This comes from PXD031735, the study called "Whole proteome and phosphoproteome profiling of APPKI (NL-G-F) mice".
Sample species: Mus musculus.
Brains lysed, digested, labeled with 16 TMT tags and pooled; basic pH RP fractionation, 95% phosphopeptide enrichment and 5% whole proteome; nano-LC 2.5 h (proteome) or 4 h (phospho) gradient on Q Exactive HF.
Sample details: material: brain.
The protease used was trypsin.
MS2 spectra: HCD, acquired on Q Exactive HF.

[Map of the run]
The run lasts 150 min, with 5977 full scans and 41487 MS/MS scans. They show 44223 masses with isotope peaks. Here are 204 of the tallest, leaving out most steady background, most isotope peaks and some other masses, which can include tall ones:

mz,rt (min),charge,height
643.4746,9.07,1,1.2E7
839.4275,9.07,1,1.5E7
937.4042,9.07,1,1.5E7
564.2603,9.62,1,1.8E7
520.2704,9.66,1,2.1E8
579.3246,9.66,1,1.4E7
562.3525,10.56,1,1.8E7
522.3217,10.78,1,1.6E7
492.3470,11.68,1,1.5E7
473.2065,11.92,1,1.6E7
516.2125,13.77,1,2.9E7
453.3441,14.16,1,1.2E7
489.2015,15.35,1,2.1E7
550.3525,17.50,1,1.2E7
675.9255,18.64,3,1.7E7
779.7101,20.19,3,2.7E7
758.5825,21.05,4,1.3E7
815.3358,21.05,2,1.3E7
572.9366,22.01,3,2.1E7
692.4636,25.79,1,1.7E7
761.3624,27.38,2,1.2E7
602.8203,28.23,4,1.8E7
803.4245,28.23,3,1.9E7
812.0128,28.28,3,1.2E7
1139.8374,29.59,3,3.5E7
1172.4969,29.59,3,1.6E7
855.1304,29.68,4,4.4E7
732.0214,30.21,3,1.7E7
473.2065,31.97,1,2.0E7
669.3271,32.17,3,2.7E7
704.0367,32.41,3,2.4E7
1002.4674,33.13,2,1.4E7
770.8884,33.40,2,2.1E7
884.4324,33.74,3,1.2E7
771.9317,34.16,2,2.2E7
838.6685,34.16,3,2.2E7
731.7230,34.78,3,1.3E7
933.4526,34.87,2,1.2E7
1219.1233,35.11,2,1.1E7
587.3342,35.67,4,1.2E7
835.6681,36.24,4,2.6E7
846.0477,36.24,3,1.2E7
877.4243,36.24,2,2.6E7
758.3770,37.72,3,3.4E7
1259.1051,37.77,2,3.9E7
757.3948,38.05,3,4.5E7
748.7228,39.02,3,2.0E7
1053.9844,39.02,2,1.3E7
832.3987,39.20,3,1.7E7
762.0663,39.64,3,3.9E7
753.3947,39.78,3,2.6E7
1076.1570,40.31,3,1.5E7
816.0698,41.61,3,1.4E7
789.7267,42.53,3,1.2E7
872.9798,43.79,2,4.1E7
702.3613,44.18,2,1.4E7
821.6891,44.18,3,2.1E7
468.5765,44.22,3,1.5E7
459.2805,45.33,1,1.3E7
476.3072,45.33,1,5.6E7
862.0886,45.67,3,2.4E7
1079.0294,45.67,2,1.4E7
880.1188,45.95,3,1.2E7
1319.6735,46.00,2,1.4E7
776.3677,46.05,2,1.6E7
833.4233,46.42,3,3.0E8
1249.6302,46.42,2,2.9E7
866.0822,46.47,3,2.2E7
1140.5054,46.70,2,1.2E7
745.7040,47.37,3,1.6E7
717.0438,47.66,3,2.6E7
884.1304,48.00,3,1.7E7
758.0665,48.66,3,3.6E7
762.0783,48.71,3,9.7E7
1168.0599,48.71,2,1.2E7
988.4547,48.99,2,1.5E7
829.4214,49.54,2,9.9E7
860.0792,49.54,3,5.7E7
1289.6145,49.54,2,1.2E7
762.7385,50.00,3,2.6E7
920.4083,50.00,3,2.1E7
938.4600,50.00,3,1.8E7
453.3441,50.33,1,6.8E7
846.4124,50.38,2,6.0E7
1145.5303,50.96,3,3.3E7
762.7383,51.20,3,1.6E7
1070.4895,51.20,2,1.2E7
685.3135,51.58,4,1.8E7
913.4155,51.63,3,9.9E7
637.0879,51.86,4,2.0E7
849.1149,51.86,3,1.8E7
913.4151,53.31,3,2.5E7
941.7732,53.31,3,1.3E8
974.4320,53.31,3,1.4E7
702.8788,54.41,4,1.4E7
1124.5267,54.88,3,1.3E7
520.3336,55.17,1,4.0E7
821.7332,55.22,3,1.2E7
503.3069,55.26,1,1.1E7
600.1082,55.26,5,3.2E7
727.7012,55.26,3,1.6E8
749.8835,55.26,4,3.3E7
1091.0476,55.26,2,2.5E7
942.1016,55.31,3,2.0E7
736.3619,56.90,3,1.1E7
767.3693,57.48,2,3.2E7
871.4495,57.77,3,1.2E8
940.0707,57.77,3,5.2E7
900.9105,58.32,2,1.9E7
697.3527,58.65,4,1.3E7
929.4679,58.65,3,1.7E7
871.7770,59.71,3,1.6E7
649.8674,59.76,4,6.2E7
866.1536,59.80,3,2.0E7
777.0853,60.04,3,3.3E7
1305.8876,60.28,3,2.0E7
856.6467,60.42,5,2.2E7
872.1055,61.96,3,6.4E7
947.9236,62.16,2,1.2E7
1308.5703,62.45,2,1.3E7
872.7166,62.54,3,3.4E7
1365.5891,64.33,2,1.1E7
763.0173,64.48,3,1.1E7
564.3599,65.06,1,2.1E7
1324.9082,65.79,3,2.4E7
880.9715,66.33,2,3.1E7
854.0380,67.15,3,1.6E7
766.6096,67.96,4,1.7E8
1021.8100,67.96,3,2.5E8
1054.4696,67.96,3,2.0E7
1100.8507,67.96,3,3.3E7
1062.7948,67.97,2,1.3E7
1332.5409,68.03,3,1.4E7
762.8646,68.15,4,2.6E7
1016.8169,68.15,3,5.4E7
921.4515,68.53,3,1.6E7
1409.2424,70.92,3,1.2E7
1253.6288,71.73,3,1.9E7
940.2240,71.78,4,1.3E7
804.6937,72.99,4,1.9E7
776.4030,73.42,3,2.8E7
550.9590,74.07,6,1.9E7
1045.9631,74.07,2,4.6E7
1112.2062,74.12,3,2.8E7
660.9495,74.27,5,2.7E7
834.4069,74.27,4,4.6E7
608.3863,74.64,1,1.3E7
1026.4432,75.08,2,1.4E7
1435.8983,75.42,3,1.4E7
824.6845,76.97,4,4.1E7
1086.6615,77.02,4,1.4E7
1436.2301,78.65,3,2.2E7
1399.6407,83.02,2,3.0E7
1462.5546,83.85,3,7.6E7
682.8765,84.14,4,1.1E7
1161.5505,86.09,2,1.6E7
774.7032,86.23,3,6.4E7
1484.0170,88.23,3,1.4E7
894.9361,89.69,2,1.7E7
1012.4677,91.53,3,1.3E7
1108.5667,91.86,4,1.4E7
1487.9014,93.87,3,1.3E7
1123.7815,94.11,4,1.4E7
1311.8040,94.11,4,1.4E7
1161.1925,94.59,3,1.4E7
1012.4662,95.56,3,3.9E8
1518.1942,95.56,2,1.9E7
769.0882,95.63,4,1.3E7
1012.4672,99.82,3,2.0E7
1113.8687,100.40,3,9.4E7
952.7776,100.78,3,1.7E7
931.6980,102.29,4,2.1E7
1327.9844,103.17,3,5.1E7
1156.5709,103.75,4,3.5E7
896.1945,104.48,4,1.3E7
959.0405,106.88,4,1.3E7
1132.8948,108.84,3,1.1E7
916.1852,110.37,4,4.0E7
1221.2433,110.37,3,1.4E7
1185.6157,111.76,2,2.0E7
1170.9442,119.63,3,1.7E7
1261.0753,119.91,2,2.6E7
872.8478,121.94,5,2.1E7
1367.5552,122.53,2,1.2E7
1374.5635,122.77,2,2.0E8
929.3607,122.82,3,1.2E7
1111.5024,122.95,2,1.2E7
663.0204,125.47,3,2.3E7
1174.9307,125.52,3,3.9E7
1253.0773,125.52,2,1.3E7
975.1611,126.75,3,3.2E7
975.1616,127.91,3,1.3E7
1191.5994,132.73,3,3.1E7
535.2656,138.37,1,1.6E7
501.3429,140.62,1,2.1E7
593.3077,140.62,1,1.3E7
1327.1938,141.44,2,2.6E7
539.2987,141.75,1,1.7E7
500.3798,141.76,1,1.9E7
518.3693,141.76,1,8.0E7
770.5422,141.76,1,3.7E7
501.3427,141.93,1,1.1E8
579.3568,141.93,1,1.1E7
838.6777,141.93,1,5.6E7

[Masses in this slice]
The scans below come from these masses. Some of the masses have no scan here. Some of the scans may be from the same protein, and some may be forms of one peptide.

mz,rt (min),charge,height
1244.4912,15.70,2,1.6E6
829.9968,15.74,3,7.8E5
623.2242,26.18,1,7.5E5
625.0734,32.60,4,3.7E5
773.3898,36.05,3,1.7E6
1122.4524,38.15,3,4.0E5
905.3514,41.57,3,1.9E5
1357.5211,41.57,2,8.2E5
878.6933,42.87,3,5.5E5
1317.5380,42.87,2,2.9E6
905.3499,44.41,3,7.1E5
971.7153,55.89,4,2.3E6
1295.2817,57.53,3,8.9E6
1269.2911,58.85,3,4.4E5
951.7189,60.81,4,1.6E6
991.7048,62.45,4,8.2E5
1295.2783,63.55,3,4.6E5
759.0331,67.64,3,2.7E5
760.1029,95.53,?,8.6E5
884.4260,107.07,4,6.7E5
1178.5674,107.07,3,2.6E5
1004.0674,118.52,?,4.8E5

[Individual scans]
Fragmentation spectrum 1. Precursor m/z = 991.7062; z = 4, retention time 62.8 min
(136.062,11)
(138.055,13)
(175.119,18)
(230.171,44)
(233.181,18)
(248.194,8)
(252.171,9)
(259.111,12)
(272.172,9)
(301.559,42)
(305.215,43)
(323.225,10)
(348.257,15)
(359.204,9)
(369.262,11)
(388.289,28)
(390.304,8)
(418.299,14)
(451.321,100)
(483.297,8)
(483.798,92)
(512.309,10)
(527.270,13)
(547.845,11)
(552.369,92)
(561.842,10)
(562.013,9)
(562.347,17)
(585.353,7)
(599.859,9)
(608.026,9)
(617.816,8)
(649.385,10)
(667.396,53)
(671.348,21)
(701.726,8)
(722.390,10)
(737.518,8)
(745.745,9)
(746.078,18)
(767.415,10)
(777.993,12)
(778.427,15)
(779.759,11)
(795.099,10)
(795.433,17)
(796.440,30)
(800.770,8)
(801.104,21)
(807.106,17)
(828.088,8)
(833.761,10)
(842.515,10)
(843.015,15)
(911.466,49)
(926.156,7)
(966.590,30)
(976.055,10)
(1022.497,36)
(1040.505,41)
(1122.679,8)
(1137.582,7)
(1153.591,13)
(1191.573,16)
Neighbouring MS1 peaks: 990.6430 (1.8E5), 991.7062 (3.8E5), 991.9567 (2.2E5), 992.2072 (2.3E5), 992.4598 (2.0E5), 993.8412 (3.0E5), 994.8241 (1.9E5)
Ion assignments:
451.321  y1 +K[TMTpro]
552.369  y2 +T
667.396  y3 +D
796.440  y4 +E
911.466  y5 +D
1040.505  y6 +E
1153.591  y7 +I
737.518  b1 +[TMTpro]-K[TMTpro]
369.262  b1 2+
966.590  b3 +ND
483.798  b3 2+
512.309  b4 2+ +G
1122.679  b5 +V
561.842  b5 2+
777.993  b6 2+ +K[TMTpro]
842.515  b7 2+ +E
562.013  b7 3+
649.385  y3-H2O
778.427  y4-H2O
1022.497  y6-H2O
305.215  tag ion
562.347  b7 3+ isotope
843.015  b7 2+ isotope
First choice: [TMTpro]-K[TMTpro]NDGVK[TMTpro]ES[Phospho]S[Phospho]ES[Phospho]T[Phospho]NTTIEDEDTK[TMTpro] (prob. 15%); alternatively [TMTpro]-K[TMTpro]NDGVK[TMTpro]ES[Phospho]S[Phospho]ES[Phospho]TNT[Phospho]TIEDEDTK[TMTpro] (prob. 10%); alternatively [TMTpro]-K[TMTpro]NDGVK[TMTpro]ESS[Phospho]ES[Phospho]T[Phospho]NT[Phospho]TIEDEDTK[TMTpro] (prob. 10%); alternatively [TMTpro]-K[TMTpro]NDGVK[TMTpro]ES[Phospho]S[Phospho]EST[Phospho]NT[Phospho]TIEDEDTK[TMTpro] (prob. 10%); alternatively something unlisted (prob. 55%)
Same sequence; the site is what is uncertain.

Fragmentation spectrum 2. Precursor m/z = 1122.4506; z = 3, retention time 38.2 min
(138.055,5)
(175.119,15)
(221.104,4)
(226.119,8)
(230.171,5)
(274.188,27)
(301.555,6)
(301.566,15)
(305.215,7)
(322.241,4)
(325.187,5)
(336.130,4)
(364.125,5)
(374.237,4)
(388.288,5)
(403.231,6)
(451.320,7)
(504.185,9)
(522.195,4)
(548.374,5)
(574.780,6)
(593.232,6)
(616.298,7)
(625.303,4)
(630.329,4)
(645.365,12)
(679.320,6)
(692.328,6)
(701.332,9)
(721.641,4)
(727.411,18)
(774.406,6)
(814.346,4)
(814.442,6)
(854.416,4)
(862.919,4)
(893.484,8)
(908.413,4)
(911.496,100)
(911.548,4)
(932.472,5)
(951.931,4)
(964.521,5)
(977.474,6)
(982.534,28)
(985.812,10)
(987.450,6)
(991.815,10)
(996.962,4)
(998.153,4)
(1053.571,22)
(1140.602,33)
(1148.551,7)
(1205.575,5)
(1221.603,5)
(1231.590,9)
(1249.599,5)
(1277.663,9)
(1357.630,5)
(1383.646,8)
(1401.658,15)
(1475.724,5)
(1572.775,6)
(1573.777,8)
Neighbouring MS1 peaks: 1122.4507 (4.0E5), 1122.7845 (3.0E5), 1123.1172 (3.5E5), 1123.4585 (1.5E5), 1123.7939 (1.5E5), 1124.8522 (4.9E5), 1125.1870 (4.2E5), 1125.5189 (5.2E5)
Ion assignments:
175.119  y1 +R
274.188  y2 +V
403.231  y3 +E
727.411  y6 +PQV
814.442  y7 +S
911.496  y8 +P
982.534  y9 +A
1053.571  y10 +A
1140.602  y11 +S
1277.663  y12 +H
893.484  y8-H2O
964.521  y9-H2O
630.329  y12-H2O 2+
1475.724  y14-H3PO4
1572.775  y15-H3PO4
645.365  b3-H3PO4
774.406  b4-H3PO4
932.472  b6-H3PO4
1148.551  b8-H3PO4
574.780  b8-H3PO4 2+
1249.599  b9-H3PO4
625.303  b9-H3PO4 2+
226.119  internal PQ
325.187  internal PQV
305.215  tag ion
1573.777  y15-H3PO4 isotope
First choice: [TMTpro]-S[Phospho]RDESASETS[Phospho]T[Phospho]PS[Phospho]EHSAAPSPQVEVR (prob. 70%); alternatively [TMTpro]-S[Phospho]RDESASETS[Phospho]T[Phospho]PSEHS[Phospho]AAPSPQVEVR (prob. 25%)
Same sequence; the site is what is uncertain.

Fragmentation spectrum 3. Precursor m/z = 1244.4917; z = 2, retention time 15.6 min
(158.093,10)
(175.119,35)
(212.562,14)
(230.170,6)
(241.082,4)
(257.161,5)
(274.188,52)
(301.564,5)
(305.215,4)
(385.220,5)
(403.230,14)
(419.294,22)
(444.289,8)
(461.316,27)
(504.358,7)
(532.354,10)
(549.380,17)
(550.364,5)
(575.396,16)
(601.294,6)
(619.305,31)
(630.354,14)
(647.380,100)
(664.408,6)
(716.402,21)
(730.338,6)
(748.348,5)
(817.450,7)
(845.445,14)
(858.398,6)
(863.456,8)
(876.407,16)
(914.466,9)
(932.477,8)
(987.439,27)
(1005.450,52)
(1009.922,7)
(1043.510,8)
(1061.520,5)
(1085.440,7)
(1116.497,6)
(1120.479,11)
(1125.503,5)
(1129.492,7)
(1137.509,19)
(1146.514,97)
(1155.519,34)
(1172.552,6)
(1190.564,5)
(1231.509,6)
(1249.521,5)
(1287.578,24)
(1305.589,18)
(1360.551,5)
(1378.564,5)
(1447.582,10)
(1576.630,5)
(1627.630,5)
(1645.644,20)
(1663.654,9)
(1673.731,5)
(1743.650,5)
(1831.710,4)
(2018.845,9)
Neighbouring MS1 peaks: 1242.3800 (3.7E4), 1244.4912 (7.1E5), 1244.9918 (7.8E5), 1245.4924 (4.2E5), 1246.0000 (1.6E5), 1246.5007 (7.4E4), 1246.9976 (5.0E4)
Ion assignments:
175.119  y1 +R
274.188  y2 +V
403.230  y3 +E
619.305  y5 +SE
748.348  y6 +E
876.407  y7 +Q
1005.450  y8 +E
1120.479  y9 +D
1249.521  y10 +E
1378.564  y11 +E
461.316  b1 +[TMTpro]-R
532.354  b2 +A
647.380  b3 +D
158.093  y1-NH3
257.161  y2-NH3
385.220  y3-H2O
601.294  y5-H2O
730.338  y6-H2O
858.398  y7-H2O
987.439  y8-H2O
1231.509  y10-H2O
1360.551  y11-H2O
1447.582  y12-H3PO4
1576.630  y13-H3PO4
630.354  b3-NH3
716.402  b4-H3PO4
845.445  b5-H3PO4
504.358  a2
305.215  tag ion
First choice: [TMTpro]-RADS[Phospho]ES[Phospho]EEDEQESEEVR (prob. 95%)

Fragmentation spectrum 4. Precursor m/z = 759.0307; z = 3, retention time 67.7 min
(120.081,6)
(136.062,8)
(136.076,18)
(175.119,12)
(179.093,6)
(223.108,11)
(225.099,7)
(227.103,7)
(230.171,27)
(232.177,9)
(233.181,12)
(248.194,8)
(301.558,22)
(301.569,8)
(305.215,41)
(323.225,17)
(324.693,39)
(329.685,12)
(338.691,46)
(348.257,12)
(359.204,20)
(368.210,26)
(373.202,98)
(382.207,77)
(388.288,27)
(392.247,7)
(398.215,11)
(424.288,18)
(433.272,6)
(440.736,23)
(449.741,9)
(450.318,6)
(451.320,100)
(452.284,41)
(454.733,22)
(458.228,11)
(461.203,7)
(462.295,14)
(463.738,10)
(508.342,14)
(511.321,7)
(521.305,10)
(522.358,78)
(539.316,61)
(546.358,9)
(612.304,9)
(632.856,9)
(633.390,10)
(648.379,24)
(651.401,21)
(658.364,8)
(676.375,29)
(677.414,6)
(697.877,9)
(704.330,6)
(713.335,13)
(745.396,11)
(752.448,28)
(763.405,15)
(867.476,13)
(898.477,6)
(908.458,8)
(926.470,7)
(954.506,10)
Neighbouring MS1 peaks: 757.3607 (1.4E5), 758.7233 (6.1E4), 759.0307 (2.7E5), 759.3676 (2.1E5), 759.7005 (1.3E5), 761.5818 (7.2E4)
Ion assignments:
451.320  y1 +K[TMTpro]
522.358  y2 +A
651.401  y3 +E
752.448  y4 +T
867.476  y5 +D
954.506  y6 +S
452.284  b1 +[TMTpro]-F
539.316  b2 +S
676.375  b3 +H
338.691  b3 2+
763.405  b4 +S
382.207  b4 2+
926.470  b5 +Y
463.738  b5 2+
633.390  y3-H2O
521.305  b2-H2O
658.364  b3-H2O
329.685  b3-H2O 2+
745.396  b4-H2O
373.202  b4-H2O 2+
908.458  b5-H2O
454.733  b5-H2O 2+
612.304  b8-H3PO4 2+
713.335  b10-H3PO4 2+
424.288  a1
511.321  a2
648.379  a3
898.477  a5
225.099  internal SH
120.081  imm. F
136.076  imm. Y
305.215  tag ion
First choice: [TMTpro]-FSHSYLS[Phospho]DSDTEAK[TMTpro] (prob. 98%)

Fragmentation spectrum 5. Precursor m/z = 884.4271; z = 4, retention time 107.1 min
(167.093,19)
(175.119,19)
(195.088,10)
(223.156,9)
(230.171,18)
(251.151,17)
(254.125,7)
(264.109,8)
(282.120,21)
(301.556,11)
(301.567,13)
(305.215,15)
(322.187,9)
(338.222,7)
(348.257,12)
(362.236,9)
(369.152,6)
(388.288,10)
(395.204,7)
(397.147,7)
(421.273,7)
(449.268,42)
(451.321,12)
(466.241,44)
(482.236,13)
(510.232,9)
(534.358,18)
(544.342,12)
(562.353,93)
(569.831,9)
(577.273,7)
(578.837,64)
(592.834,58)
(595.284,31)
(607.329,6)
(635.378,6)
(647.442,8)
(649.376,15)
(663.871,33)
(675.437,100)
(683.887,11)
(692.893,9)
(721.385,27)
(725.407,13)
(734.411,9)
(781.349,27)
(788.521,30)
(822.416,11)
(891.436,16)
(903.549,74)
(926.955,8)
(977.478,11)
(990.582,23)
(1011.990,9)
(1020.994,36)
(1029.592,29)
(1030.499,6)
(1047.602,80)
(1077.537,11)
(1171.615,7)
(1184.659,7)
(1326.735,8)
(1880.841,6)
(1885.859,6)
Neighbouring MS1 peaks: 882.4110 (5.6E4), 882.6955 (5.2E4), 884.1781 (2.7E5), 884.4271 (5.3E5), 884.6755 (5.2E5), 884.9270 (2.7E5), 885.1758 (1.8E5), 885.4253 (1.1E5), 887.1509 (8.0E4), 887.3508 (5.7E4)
Ion assignments:
175.119  y1 +R
322.187  y2 +F
466.241  y4 +GS
595.284  y5 +E
781.349  y7 +GE
607.329  y8 2+ +K[TMTpro]
1326.735  y9 +L
663.871  y9 2+
721.385  y10 2+ +D
822.416  y12 2+ +SD
362.236  b1 +[TMTpro]-G
449.268  b2 +S
562.353  b3 +I
675.437  b4 +I
788.521  b5 +L
903.549  b6 +D
990.582  b7 +S
1047.602  b8 +G
1184.659  b9 +H
592.834  b9 2+
649.376  b10 2+ +L
692.893  b11 2+ +S
577.273  y5-H2O
1880.841  y14-NH3
544.342  b3-H2O
1029.592  b8-H2O
683.887  b11-H2O 2+
734.411  b12-H3PO4 2+
421.273  a2
534.358  a3
647.442  a4
167.093  internal GH-CO
195.088  internal GH
223.156  internal HL-CO
251.151  internal HL
264.109  internal SGH-H2O
282.120  internal SGH
395.204  internal SGHL
397.147  internal DSGH
305.215  tag ion
First choice: [TMTpro]-GSIILDSGHLST[Phospho]ASS[Phospho]SDDLK[TMTpro]GEEGSFR isolated at M+1 (prob. 25%); alternatively [TMTpro]-GSIILDSGHLS[Phospho]TASS[Phospho]SDDLK[TMTpro]GEEGSFR isolated at M+1 (prob. 25%); alternatively [TMTpro]-GSIILDSGHLS[Phospho]TAS[Phospho]SSDDLK[TMTpro]GEEGSFR isolated at M+1 (prob. 15%); alternatively [TMTpro]-GSIILDSGHLST[Phospho]AS[Phospho]SSDDLK[TMTpro]GEEGSFR isolated at M+1 (prob. 15%); alternatively something unlisted (prob. 20%)
Same sequence; the site is what is uncertain.

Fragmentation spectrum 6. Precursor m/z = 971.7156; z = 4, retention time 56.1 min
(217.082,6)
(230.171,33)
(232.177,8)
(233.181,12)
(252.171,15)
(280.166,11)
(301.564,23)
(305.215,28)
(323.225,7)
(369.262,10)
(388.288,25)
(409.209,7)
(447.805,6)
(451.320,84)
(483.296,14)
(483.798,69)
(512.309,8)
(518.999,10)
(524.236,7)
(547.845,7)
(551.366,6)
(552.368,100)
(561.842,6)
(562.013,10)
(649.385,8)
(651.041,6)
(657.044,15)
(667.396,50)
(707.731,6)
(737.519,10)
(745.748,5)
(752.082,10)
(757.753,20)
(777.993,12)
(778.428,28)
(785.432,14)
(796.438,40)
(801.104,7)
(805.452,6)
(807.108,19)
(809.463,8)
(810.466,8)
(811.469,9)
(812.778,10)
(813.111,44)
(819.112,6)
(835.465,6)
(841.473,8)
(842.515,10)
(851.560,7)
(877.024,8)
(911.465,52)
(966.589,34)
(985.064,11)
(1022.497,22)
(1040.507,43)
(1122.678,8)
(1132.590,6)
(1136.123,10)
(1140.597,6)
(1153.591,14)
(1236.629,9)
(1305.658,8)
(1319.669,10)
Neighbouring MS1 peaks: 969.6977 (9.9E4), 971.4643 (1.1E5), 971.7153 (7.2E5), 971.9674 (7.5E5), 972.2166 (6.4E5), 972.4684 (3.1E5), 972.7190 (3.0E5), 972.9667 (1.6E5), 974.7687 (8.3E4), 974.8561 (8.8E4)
Ion assignments:
451.320  y1 +K[TMTpro]
552.368  y2 +T
667.396  y3 +D
796.438  y4 +E
911.465  y5 +D
1040.507  y6 +E
1153.591  y7 +I
737.519  b1 +[TMTpro]-K[TMTpro]
369.262  b1 2+
851.560  b2 +N
966.589  b3 +D
483.798  b3 2+
512.309  b4 2+ +G
1122.678  b5 +V
561.842  b5 2+
777.993  b6 2+ +K[TMTpro]
518.999  b6 3+
842.515  b7 2+ +E
562.013  b7 3+
649.385  y3-H2O
778.428  y4-H2O
1022.497  y6-H2O
1236.629  y8-H3PO4
877.024  b8-H3PO4 2+
985.064  b10-H3PO4 2+
1136.123  b13-H3PO4 2+
217.082  internal SE
305.215  tag ion
First choice: [TMTpro]-K[TMTpro]NDGVK[TMTpro]ES[Phospho]SESTNT[Phospho]T[Phospho]IEDEDTK[TMTpro] (prob. 30%); alternatively [TMTpro]-K[TMTpro]NDGVK[TMTpro]ES[Phospho]SES[Phospho]TNTT[Phospho]IEDEDTK[TMTpro] (prob. 20%); alternatively [TMTpro]-K[TMTpro]NDGVK[TMTpro]ES[Phospho]SEST[Phospho]NTT[Phospho]IEDEDTK[TMTpro] (prob. 15%); alternatively [TMTpro]-K[TMTpro]NDGVK[TMTpro]ES[Phospho]SES[Phospho]T[Phospho]NTTIEDEDTK[TMTpro] (prob. 5%); alternatively something unlisted (prob. 30%)
Same sequence; the site is what is uncertain.

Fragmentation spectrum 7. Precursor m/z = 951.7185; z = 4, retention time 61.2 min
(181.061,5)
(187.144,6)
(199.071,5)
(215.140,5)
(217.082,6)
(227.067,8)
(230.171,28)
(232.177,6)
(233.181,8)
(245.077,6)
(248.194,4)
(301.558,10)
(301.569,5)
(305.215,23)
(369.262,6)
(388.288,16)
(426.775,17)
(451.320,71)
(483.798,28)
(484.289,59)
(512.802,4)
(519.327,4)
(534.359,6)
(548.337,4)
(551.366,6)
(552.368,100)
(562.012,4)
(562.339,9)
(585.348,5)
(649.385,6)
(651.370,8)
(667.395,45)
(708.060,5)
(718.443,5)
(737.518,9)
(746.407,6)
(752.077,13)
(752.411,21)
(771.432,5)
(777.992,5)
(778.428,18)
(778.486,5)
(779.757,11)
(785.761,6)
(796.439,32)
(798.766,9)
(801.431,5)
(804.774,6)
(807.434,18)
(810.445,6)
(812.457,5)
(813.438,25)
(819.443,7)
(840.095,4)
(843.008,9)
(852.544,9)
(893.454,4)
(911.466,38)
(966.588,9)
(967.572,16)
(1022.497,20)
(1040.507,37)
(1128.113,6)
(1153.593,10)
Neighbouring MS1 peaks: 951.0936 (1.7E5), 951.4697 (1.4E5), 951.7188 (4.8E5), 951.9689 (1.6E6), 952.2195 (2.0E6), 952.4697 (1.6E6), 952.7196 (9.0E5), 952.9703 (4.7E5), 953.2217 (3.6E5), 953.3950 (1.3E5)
Ion assignments:
451.320  y1 +K[TMTpro]
552.368  y2 +T
667.395  y3 +D
796.439  y4 +E
911.466  y5 +D
1040.507  y6 +E
1153.593  y7 +I
737.518  b1 +[TMTpro]-K[TMTpro]
369.262  b1 2+
966.588  b3 +ND
483.798  b3 2+
777.992  b6 2+ +GVK[TMTpro]
562.012  b7 3+ +E
534.359  y2-H2O
649.385  y3-H2O
778.428  y4-H2O
893.454  y5-H2O
1022.497  y6-H2O
187.144  internal TI-CO
199.071  internal ES-H2O
215.140  internal TI
217.082  internal ES
227.067  internal ED-H2O
245.077  internal ED
718.443  internal GVK[TMTpro]E
305.215  tag ion
First choice: [TMTpro]-K[TMTpro]NDGVK[TMTpro]ES[Phospho]S[Phospho]ESTNTTIEDEDTK[TMTpro] (prob. 15%); alternatively [TMTpro]-K[TMTpro]NDGVK[TMTpro]ES[Phospho]SES[Phospho]TNTTIEDEDTK[TMTpro] (prob. 10%); alternatively [TMTpro]-K[TMTpro]NDGVK[TMTpro]ESS[Phospho]ES[Phospho]TNTTIEDEDTK[TMTpro] (prob. 10%); alternatively [TMTpro]-K[TMTpro]NDGVK[TMTpro]ESSES[Phospho]T[Phospho]NTTIEDEDTK[TMTpro] (prob. 5%); alternatively something unlisted (prob. 60%)
Same sequence; the site is what is uncertain.

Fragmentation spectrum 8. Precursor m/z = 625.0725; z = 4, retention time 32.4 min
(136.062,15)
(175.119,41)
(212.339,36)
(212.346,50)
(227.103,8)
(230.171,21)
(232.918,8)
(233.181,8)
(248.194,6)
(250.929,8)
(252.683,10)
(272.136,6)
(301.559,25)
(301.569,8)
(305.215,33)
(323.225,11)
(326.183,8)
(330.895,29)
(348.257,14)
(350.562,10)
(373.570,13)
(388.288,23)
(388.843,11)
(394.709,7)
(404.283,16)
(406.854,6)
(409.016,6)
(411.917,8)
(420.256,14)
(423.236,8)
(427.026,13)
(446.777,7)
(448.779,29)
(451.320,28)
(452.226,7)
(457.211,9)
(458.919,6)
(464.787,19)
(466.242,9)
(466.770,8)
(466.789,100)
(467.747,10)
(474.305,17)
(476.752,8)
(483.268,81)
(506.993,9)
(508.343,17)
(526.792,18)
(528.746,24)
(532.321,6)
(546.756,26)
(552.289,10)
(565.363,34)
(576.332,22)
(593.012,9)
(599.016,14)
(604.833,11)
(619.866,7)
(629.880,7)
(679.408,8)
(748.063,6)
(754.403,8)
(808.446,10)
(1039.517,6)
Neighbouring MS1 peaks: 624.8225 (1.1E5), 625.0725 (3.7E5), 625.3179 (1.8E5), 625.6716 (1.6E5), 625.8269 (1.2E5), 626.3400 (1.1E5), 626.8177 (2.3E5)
Ion assignments:
175.119  y1 +R
483.268  y4 +PPN
404.283  b1 +[TMTpro]-V
576.332  b3 +GD
619.866  b6 2+ +TEK[TMTpro]
272.136  y2-NH3
466.242  y4-NH3
552.289  y5-H3PO4
467.747  y8-H3PO4 2+
305.215  tag ion
First choice: [TMTpro]-VGDTEK[TMTpro]PEPERS[Phospho]PPNR isolated at M+1 (prob. 60%); alternatively something unlisted (prob. 40%)

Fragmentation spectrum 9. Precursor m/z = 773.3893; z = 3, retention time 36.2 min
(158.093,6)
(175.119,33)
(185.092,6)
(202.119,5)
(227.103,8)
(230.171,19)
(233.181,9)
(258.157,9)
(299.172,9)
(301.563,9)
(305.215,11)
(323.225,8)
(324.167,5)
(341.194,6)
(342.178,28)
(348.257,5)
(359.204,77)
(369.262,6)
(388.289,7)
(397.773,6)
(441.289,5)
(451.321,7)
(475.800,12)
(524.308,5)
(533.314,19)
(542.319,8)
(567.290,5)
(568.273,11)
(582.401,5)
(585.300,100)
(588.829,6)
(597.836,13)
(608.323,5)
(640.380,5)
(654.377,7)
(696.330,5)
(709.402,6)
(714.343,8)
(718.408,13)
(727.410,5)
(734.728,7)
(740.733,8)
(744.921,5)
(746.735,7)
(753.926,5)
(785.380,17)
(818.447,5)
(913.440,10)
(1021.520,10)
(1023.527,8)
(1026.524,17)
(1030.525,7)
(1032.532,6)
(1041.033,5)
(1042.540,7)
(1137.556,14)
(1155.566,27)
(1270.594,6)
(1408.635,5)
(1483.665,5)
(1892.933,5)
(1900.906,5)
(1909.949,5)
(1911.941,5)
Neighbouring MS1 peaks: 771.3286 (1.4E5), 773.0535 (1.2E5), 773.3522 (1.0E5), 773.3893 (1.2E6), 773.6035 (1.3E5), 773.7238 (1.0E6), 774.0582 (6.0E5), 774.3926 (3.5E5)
Ion assignments:
175.119  y1 +R
359.204  y3 +PS
585.300  y5 +PE
714.343  y6 +E
785.380  y7 +A
913.440  y8 +Q
1026.524  y9 +L
1155.566  y10 +E
1270.594  y11 +D
369.262  b1 2+ +[TMTpro]-K[TMTpro]
397.773  b2 2+ +G
441.289  b3 2+ +S
158.093  y1-NH3
341.194  y3-H2O
342.178  y3-NH3
567.290  y5-H2O
568.273  y5-NH3
696.330  y6-H2O
1137.556  y10-H2O
1483.665  y14-H3PO4
475.800  b4-H3PO4 2+
533.314  b5-H3PO4 2+
597.836  b6-H3PO4 2+
654.377  b7-H3PO4 2+
718.408  b8-H3PO4 2+
753.926  b9-H3PO4 2+
818.447  b10-H3PO4 2+
740.733  precursor-H3PO4 3+
185.092  internal PS
227.103  internal EP
305.215  tag ion
First choice: [TMTpro]-K[TMTpro]GSS[Phospho]DELQAEPEPSR (prob. 95%)

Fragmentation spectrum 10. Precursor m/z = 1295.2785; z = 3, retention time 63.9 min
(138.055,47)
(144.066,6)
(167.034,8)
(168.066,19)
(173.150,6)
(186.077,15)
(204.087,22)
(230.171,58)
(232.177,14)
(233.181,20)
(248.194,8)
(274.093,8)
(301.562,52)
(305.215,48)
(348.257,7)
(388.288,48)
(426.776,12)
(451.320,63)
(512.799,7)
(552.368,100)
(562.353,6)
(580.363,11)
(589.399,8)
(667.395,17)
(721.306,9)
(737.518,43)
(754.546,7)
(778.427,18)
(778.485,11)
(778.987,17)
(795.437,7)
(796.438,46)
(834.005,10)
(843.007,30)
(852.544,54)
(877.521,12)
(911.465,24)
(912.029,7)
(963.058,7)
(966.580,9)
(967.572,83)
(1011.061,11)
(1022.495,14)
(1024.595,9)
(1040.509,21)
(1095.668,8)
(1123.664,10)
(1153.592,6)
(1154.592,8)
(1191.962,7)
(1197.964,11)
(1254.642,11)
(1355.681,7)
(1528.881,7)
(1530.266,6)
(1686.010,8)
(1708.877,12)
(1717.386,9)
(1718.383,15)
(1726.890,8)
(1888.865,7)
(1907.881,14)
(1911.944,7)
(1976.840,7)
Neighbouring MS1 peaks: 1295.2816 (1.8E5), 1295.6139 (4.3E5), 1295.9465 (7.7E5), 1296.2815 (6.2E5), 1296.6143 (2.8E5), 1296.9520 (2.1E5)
Ion assignments:
451.320  y1 +K[TMTpro]
552.368  y2 +T
667.395  y3 +D
796.438  y4 +E
911.465  y5 +D
1040.509  y6 +E
1153.592  y7 +I
1254.642  y8 +T
1355.681  y9 +T
737.518  b1 +[TMTpro]-K[TMTpro]
966.580  b3 +ND
778.427  y4-H2O
1022.495  y6-H2O
834.005  b7-NH3 2+
589.399  internal GVK[TMTpro]
305.215  tag ion
1154.592  y7 isotope
First choice: [TMTpro]-K[TMTpro]NDGVK[TMTpro]ES[Phospho]S[Phospho]ES[Phospho]TNTTIEDEDTK[TMTpro] (prob. 30%); alternatively [TMTpro]-K[TMTpro]NDGVK[TMTpro]ES[Phospho]S[Phospho]EST[Phospho]NTTIEDEDTK[TMTpro] (prob. 15%); alternatively [TMTpro]-K[TMTpro]NDGVK[TMTpro]ES[Phospho]SES[Phospho]T[Phospho]NTTIEDEDTK[TMTpro] (prob. 15%); alternatively [TMTpro]-K[TMTpro]NDGVK[TMTpro]ESS[Phospho]ES[Phospho]T[Phospho]NTTIEDEDTK[TMTpro] (prob. 15%); alternatively something unlisted (prob. 25%)
Same sequence; the site is what is uncertain.

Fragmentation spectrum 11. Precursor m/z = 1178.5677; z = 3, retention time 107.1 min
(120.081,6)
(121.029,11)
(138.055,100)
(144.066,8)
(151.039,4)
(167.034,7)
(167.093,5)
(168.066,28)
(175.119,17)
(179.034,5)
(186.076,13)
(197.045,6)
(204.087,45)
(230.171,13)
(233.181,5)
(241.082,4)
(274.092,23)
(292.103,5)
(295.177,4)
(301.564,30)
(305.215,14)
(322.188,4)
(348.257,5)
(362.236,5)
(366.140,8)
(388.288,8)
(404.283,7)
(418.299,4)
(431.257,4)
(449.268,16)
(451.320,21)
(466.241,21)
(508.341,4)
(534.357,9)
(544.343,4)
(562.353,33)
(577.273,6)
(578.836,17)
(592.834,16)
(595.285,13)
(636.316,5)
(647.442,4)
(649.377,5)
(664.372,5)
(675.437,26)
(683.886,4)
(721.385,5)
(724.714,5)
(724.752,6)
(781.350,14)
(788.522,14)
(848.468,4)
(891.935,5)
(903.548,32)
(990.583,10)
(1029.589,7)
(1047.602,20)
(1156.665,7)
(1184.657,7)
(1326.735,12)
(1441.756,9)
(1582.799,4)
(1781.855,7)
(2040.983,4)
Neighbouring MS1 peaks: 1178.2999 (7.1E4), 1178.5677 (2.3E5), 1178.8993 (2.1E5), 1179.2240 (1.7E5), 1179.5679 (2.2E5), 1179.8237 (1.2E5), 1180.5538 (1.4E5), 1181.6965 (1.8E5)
Ion assignments:
175.119  y1 +R
322.188  y2 +F
466.241  y4 +GS
595.285  y5 +E
781.350  y7 +GE
1326.735  y9 +LK[TMTpro]
1441.756  y10 +D
721.385  y10 2+
362.236  b1 +[TMTpro]-G
449.268  b2 +S
562.353  b3 +I
675.437  b4 +I
788.522  b5 +L
903.548  b6 +D
990.583  b7 +S
1047.602  b8 +G
1184.657  b9 +H
592.834  b9 2+
649.377  b10 2+ +L
577.273  y5-H2O
431.257  b2-H2O
544.343  b3-H2O
1029.589  b8-H2O
683.886  b11-H3PO4 2+
534.357  a3
647.442  a4
1156.665  a9
120.081  imm. F
305.215  tag ion
First choice: [TMTpro]-GSIILDSGHLS[Phospho]TASS[Phospho]SDDLK[TMTpro]GEEGSFR (prob. 25%); alternatively [TMTpro]-GSIILDSGHLS[Phospho]TASSS[Phospho]DDLK[TMTpro]GEEGSFR (prob. 25%); alternatively [TMTpro]-GSIILDSGHLS[Phospho]TAS[Phospho]SSDDLK[TMTpro]GEEGSFR (prob. 25%); alternatively [TMTpro]-GSIILDSGHLS[Phospho]T[Phospho]ASSSDDLK[TMTpro]GEEGSFR (prob. 10%); alternatively something unlisted (prob. 15%)
Same sequence; the site is what is uncertain.

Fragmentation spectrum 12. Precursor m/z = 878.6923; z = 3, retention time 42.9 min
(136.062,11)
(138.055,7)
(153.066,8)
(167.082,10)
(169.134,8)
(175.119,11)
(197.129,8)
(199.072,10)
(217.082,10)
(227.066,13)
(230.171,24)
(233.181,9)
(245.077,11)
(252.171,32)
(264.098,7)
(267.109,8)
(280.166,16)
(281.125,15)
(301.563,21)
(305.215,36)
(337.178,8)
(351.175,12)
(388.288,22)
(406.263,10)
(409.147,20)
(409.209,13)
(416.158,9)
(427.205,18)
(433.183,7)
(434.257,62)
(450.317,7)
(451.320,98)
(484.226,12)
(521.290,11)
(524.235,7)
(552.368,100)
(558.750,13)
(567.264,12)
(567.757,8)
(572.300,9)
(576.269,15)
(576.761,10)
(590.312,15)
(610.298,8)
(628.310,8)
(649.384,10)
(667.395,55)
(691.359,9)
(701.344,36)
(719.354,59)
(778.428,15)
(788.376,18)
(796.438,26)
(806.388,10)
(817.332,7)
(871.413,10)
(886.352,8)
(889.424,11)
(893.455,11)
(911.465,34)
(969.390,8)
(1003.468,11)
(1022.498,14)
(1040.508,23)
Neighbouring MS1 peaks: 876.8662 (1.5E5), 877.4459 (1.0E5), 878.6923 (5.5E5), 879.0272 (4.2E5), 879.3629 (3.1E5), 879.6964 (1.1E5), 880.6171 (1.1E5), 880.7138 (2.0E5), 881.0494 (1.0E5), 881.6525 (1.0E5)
Ion assignments:
451.320  y1 +K[TMTpro]
552.368  y2 +T
667.395  y3 +D
796.438  y4 +E
911.465  y5 +D
1040.508  y6 +E
434.257  b1 +[TMTpro]-E
521.290  b2 +S
817.332  b4 +S[Phospho]E
649.384  y3-H2O
778.428  y4-H2O
893.455  y5-H2O
1022.498  y6-H2O
590.312  b3-H3PO4
719.354  b4-H3PO4
806.388  b5-H3PO4
886.352  b5-H2O
406.263  a1
199.072  internal ES-H2O
217.082  internal ES
227.066  internal ED-H2O
245.077  internal ED
305.215  tag ion
First choice: [TMTpro]-ESS[Phospho]EST[Phospho]NT[Phospho]TIEDEDTK[TMTpro] (prob. 35%); alternatively [TMTpro]-ESS[Phospho]EST[Phospho]NTT[Phospho]IEDEDTK[TMTpro] (prob. 25%); alternatively [TMTpro]-ESS[Phospho]ESTNT[Phospho]T[Phospho]IEDEDTK[TMTpro] (prob. 20%); alternatively [TMTpro]-ESS[Phospho]ES[Phospho]T[Phospho]NTTIEDEDTK[TMTpro] (prob. 5%); alternatively something unlisted (prob. 15%)
Same sequence; the site is what is uncertain.

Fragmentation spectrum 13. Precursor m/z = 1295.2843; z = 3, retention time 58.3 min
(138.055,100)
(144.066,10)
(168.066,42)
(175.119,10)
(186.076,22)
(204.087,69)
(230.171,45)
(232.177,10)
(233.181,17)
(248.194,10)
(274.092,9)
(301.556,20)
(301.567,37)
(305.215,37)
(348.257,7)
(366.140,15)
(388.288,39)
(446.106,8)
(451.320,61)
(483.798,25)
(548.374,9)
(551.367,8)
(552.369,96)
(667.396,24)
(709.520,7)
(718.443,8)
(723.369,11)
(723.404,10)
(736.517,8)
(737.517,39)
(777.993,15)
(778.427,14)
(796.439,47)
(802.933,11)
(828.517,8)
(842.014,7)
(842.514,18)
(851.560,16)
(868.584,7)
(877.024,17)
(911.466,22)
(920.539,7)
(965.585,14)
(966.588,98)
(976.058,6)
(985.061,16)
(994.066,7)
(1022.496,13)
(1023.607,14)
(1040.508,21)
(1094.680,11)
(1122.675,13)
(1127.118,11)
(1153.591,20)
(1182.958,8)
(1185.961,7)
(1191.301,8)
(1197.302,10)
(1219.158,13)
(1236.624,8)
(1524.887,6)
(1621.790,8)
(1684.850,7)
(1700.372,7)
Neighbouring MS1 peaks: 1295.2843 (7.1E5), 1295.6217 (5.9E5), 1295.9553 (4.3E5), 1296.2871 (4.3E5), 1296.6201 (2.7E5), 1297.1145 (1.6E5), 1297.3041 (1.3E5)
Ion assignments:
451.320  y1 +K[TMTpro]
552.369  y2 +T
667.396  y3 +D
796.439  y4 +E
911.466  y5 +D
1040.508  y6 +E
1153.591  y7 +I
737.517  b1 +[TMTpro]-K[TMTpro]
851.560  b2 +N
966.588  b3 +D
483.798  b3 2+
1023.607  b4 +G
1122.675  b5 +V
777.993  b6 2+ +K[TMTpro]
842.514  b7 2+ +E
778.427  y4-H2O
1022.496  y6-H2O
1236.624  y8-H3PO4
877.024  b8-H3PO4 2+
920.539  b9-H3PO4 2+
985.061  b10-H3PO4 2+
709.520  a1
1094.680  a5
718.443  internal GVK[TMTpro]E
305.215  tag ion
First choice: [TMTpro]-K[TMTpro]NDGVK[TMTpro]ES[Phospho]SESTNT[Phospho]T[Phospho]IEDEDTK[TMTpro] (prob. 25%); alternatively [TMTpro]-K[TMTpro]NDGVK[TMTpro]ES[Phospho]SES[Phospho]TNTT[Phospho]IEDEDTK[TMTpro] (prob. 25%); alternatively [TMTpro]-K[TMTpro]NDGVK[TMTpro]ES[Phospho]SEST[Phospho]NTT[Phospho]IEDEDTK[TMTpro] (prob. 20%); alternatively [TMTpro]-K[TMTpro]NDGVK[TMTpro]ES[Phospho]SES[Phospho]TNT[Phospho]TIEDEDTK[TMTpro] (prob. 5%); alternatively something unlisted (prob. 25%)
Same sequence; the site is what is uncertain.

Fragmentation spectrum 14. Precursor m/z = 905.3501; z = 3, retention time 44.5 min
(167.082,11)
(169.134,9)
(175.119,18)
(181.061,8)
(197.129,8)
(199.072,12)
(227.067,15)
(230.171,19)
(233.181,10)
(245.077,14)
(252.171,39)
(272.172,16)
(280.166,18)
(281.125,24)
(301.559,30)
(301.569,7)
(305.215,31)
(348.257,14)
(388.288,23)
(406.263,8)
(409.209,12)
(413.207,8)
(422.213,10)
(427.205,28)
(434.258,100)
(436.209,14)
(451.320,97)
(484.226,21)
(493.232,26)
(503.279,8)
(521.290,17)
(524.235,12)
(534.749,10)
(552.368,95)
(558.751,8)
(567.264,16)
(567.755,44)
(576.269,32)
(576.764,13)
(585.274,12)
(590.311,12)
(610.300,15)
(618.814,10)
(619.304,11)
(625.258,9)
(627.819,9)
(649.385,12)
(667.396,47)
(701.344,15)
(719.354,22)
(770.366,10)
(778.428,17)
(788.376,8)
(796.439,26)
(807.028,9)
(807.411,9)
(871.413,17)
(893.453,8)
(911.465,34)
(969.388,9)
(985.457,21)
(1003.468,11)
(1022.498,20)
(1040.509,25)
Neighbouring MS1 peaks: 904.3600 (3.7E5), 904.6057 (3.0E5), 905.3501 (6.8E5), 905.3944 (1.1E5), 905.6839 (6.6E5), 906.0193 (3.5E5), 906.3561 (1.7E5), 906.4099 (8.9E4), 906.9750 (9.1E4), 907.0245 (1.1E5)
Ion assignments:
451.320  y1 +K[TMTpro]
552.368  y2 +T
667.396  y3 +D
796.439  y4 +E
911.465  y5 +D
1040.509  y6 +E
434.258  b1 +[TMTpro]-E
521.290  b2 +S
649.385  y3-H2O
778.428  y4-H2O
893.453  y5-H2O
1022.498  y6-H2O
618.814  y8-H3PO4 2+
503.279  b2-H2O
590.311  b3-H3PO4
719.354  b4-H3PO4
406.263  a1
227.067  internal ED-H2O
245.077  internal ED
305.215  tag ion
First choice: [TMTpro]-ESS[Phospho]ES[Phospho]T[Phospho]NTT[Phospho]IEDEDTK[TMTpro] (prob. 25%); alternatively [TMTpro]-ESS[Phospho]ES[Phospho]T[Phospho]NT[Phospho]TIEDEDTK[TMTpro] (prob. 25%); alternatively [TMTpro]-ESS[Phospho]ES[Phospho]TNT[Phospho]T[Phospho]IEDEDTK[TMTpro] (prob. 20%); alternatively [TMTpro]-ESS[Phospho]EST[Phospho]NT[Phospho]T[Phospho]IEDEDTK[TMTpro] (prob. 15%); alternatively something unlisted (prob. 15%)
Same sequence; the site is what is uncertain.

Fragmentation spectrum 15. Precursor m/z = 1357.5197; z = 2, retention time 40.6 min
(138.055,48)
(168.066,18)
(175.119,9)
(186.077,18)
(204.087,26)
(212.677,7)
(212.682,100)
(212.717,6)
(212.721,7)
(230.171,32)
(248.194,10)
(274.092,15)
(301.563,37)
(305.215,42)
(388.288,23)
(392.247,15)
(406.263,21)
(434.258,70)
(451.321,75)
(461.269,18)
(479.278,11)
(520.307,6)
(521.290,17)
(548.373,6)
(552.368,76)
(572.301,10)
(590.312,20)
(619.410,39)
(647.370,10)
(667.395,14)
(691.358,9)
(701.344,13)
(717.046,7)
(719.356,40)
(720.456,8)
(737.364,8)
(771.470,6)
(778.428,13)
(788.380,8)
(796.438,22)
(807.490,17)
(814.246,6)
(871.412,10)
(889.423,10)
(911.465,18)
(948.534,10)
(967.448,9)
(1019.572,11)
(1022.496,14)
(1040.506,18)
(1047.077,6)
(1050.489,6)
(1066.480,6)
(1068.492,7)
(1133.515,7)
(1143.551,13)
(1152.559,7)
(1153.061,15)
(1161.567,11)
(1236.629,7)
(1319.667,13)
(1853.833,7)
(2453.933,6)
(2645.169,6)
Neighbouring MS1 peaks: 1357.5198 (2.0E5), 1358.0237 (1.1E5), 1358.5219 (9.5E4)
Ion assignments:
451.321  y1 +K[TMTpro]
552.368  y2 +T
667.395  y3 +D
796.438  y4 +E
911.465  y5 +D
1040.506  y6 +E
434.258  b1 +[TMTpro]-E
521.290  b2 +S
737.364  b4 +SE
778.428  y4-H2O
1022.496  y6-H2O
1236.629  y8-H3PO4
590.312  b3-H2O
719.356  b4-H2O
406.263  a1
305.215  tag ion
First choice: [TMTpro]-ESSES[Phospho]T[Phospho]NT[Phospho]T[Phospho]IEDEDTK[TMTpro] (prob. 85%); alternatively something unlisted (prob. 15%)

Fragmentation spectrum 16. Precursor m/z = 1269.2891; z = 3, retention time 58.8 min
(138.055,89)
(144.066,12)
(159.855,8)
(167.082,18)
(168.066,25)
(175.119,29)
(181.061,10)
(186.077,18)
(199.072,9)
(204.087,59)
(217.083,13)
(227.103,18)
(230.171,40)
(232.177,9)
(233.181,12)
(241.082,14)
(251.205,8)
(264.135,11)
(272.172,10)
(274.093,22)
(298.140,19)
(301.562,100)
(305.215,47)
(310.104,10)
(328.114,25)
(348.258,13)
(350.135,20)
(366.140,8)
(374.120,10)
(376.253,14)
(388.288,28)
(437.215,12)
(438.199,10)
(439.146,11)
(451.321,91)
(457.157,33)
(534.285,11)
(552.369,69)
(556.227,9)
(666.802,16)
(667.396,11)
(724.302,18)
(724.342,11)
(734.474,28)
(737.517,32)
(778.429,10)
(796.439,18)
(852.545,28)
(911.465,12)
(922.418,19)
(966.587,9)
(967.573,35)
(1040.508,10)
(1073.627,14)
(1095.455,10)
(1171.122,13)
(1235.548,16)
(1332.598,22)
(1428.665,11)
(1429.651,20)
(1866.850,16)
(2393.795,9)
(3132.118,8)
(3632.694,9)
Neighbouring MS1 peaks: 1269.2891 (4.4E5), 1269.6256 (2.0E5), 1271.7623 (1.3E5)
Ion assignments:
451.321  y1 +K[TMTpro]
552.369  y2 +T
667.396  y3 +D
796.439  y4 +E
911.465  y5 +D
1040.508  y6 +E
737.517  b1 +[TMTpro]-K[TMTpro]
852.545  b2 +N[Deamidated]
967.573  b3 +D
778.429  y4-H2O
1332.598  y17-H2O 2+
374.120  internal EDE
305.215  tag ion
First choice: [TMTpro]-K[TMTpro]N[Deamidated]DGVK[TMTpro]ES[Phospho]SES[Phospho]TNTTIEDEDTK[TMTpro] isolated at M+1 (prob. 80%); alternatively [TMTpro]-K[TMTpro]NDGVK[TMTpro]ES[Phospho]SES[Phospho]TN[Deamidated]TTIEDEDTK[TMTpro] isolated at M+1 (prob. 5%); alternatively something unlisted (prob. 15%)

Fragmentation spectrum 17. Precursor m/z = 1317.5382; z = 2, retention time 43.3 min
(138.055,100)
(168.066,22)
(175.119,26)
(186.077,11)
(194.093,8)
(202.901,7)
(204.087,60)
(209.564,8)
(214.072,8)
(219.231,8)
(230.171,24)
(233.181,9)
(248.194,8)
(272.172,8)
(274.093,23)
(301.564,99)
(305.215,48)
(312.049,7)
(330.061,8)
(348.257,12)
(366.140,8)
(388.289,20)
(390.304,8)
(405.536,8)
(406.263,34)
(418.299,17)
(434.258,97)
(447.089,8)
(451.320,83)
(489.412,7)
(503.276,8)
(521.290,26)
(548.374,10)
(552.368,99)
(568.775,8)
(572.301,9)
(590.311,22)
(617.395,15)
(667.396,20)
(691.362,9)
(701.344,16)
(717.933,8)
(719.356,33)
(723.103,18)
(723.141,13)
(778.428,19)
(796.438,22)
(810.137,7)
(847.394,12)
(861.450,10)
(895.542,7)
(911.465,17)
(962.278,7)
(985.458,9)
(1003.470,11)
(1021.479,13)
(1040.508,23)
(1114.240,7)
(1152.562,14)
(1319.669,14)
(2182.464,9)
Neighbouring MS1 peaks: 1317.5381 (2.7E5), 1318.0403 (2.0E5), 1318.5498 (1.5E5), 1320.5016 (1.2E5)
Ion assignments:
451.320  y1 +K[TMTpro]
552.368  y2 +T
667.396  y3 +D
796.438  y4 +E
911.465  y5 +D
1040.508  y6 +E
434.258  b1 +[TMTpro]-E
521.290  b2 +S
778.428  y4-H2O
503.276  b2-H2O
590.311  b3-H3PO4
719.356  b4-H3PO4
1021.479  b7-H3PO4
406.263  a1
305.215  tag ion
First choice: [TMTpro]-ESS[Phospho]ESTNT[Phospho]T[Phospho]IEDEDTK[TMTpro] (prob. 30%); alternatively [TMTpro]-ESSES[Phospho]TNT[Phospho]T[Phospho]IEDEDTK[TMTpro] (prob. 20%); alternatively [TMTpro]-ESSEST[Phospho]NT[Phospho]T[Phospho]IEDEDTK[TMTpro] (prob. 5%); alternatively [TMTpro]-ESS[Phospho]ES[Phospho]TNT[Phospho]TIEDEDTK[TMTpro] (prob. 5%); alternatively something unlisted (prob. 40%)
Same sequence; the site is what is uncertain.

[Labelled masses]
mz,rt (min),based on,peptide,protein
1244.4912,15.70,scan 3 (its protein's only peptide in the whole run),[TMTpro]-RADS[Phospho]ES[Phospho]EEDEQESEEVR,Splicing factor C9orf78 homolog (Q3TQI7) (rests on one peptide)
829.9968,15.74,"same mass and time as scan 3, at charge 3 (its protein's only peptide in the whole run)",[TMTpro]-RADS[Phospho]ES[Phospho]EEDEQESEEVR,Splicing factor C9orf78 homolog (Q3TQI7) (rests on one peptide)
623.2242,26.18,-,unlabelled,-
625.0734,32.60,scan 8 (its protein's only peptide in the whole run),[TMTpro]-VGDTEK[TMTpro]PEPERS[Phospho]PPNR isolated at M+1 (uncertain),"Splicing factor C9orf78 homolog (Q3TQI7), if the peptide is right (rests on one peptide)"
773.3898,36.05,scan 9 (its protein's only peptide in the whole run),[TMTpro]-K[TMTpro]GSS[Phospho]DELQAEPEPSR,Dlg1 (rests on one peptide)
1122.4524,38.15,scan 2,[TMTpro]-S[Phospho]RDESASETS[Phospho]T[Phospho]PS[Phospho]EHSAAPSPQVEVR (site uncertain),Myo18a
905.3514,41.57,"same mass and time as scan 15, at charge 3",[TMTpro]-ESSES[Phospho]T[Phospho]NT[Phospho]T[Phospho]IEDEDTK[TMTpro],Camk2a
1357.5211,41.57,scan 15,[TMTpro]-ESSES[Phospho]T[Phospho]NT[Phospho]T[Phospho]IEDEDTK[TMTpro],Camk2a
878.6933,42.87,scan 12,[TMTpro]-ESS[Phospho]EST[Phospho]NT[Phospho]TIEDEDTK[TMTpro] (site uncertain),Camk2a
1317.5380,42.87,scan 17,[TMTpro]-ESS[Phospho]ESTNT[Phospho]T[Phospho]IEDEDTK[TMTpro] (only a guess),"Camk2a, if the peptide is right"
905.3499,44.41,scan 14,[TMTpro]-ESS[Phospho]ES[Phospho]T[Phospho]NTT[Phospho]IEDEDTK[TMTpro] (site uncertain),Camk2a
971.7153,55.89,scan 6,[TMTpro]-K[TMTpro]NDGVK[TMTpro]ES[Phospho]SESTNT[Phospho]T[Phospho]IEDEDTK[TMTpro] (only a guess),"Camk2a, if the peptide is right"
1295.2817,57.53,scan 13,[TMTpro]-K[TMTpro]NDGVK[TMTpro]ES[Phospho]SESTNT[Phospho]T[Phospho]IEDEDTK[TMTpro] (only a guess),"Camk2a, if the peptide is right"
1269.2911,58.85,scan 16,[TMTpro]-K[TMTpro]N[Deamidated]DGVK[TMTpro]ES[Phospho]SES[Phospho]TNTTIEDEDTK[TMTpro] isolated at M+1 (uncertain),Camk2a
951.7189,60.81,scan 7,[TMTpro]-K[TMTpro]NDGVK[TMTpro]ES[Phospho]S[Phospho]ESTNTTIEDEDTK[TMTpro] (only a guess),"Camk2a, if the peptide is right"
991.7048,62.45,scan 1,[TMTpro]-K[TMTpro]NDGVK[TMTpro]ES[Phospho]S[Phospho]ES[Phospho]T[Phospho]NTTIEDEDTK[TMTpro] (only a guess),"Camk2a, if the peptide is right"
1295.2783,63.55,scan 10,[TMTpro]-K[TMTpro]NDGVK[TMTpro]ES[Phospho]S[Phospho]ES[Phospho]TNTTIEDEDTK[TMTpro] (only a guess),"Camk2a, if the peptide is right"
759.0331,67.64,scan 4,[TMTpro]-FSHSYLS[Phospho]DSDTEAK[TMTpro],Myo18a
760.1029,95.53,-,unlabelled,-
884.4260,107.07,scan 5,[TMTpro]-GSIILDSGHLST[Phospho]ASS[Phospho]SDDLK[TMTpro]GEEGSFR isolated at M+1 (only a guess),"Myo18a, if the peptide is right"
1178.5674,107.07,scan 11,[TMTpro]-GSIILDSGHLS[Phospho]TASS[Phospho]SDDLK[TMTpro]GEEGSFR (site uncertain),Myo18a
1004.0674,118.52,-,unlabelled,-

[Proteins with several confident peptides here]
- Scans 2, 4 and 11: 3 peptides of Unconventional myosin-XVIIIa (Myo18a, Q9JMH9). These scans cover residues 88-114, 145-170 and 2031-2044 of its 2050 residues. Scan 5 may belong here too.
- Scans 12, 14, 15 and 16: 2 peptides of Calcium/calmodulin-dependent protein kinase type II subunit alpha (Camk2a, P11798). These scans cover residues 323-344 of its 478 residues. Scans 1, 6, 7, 10, 13 and 17 may belong here too.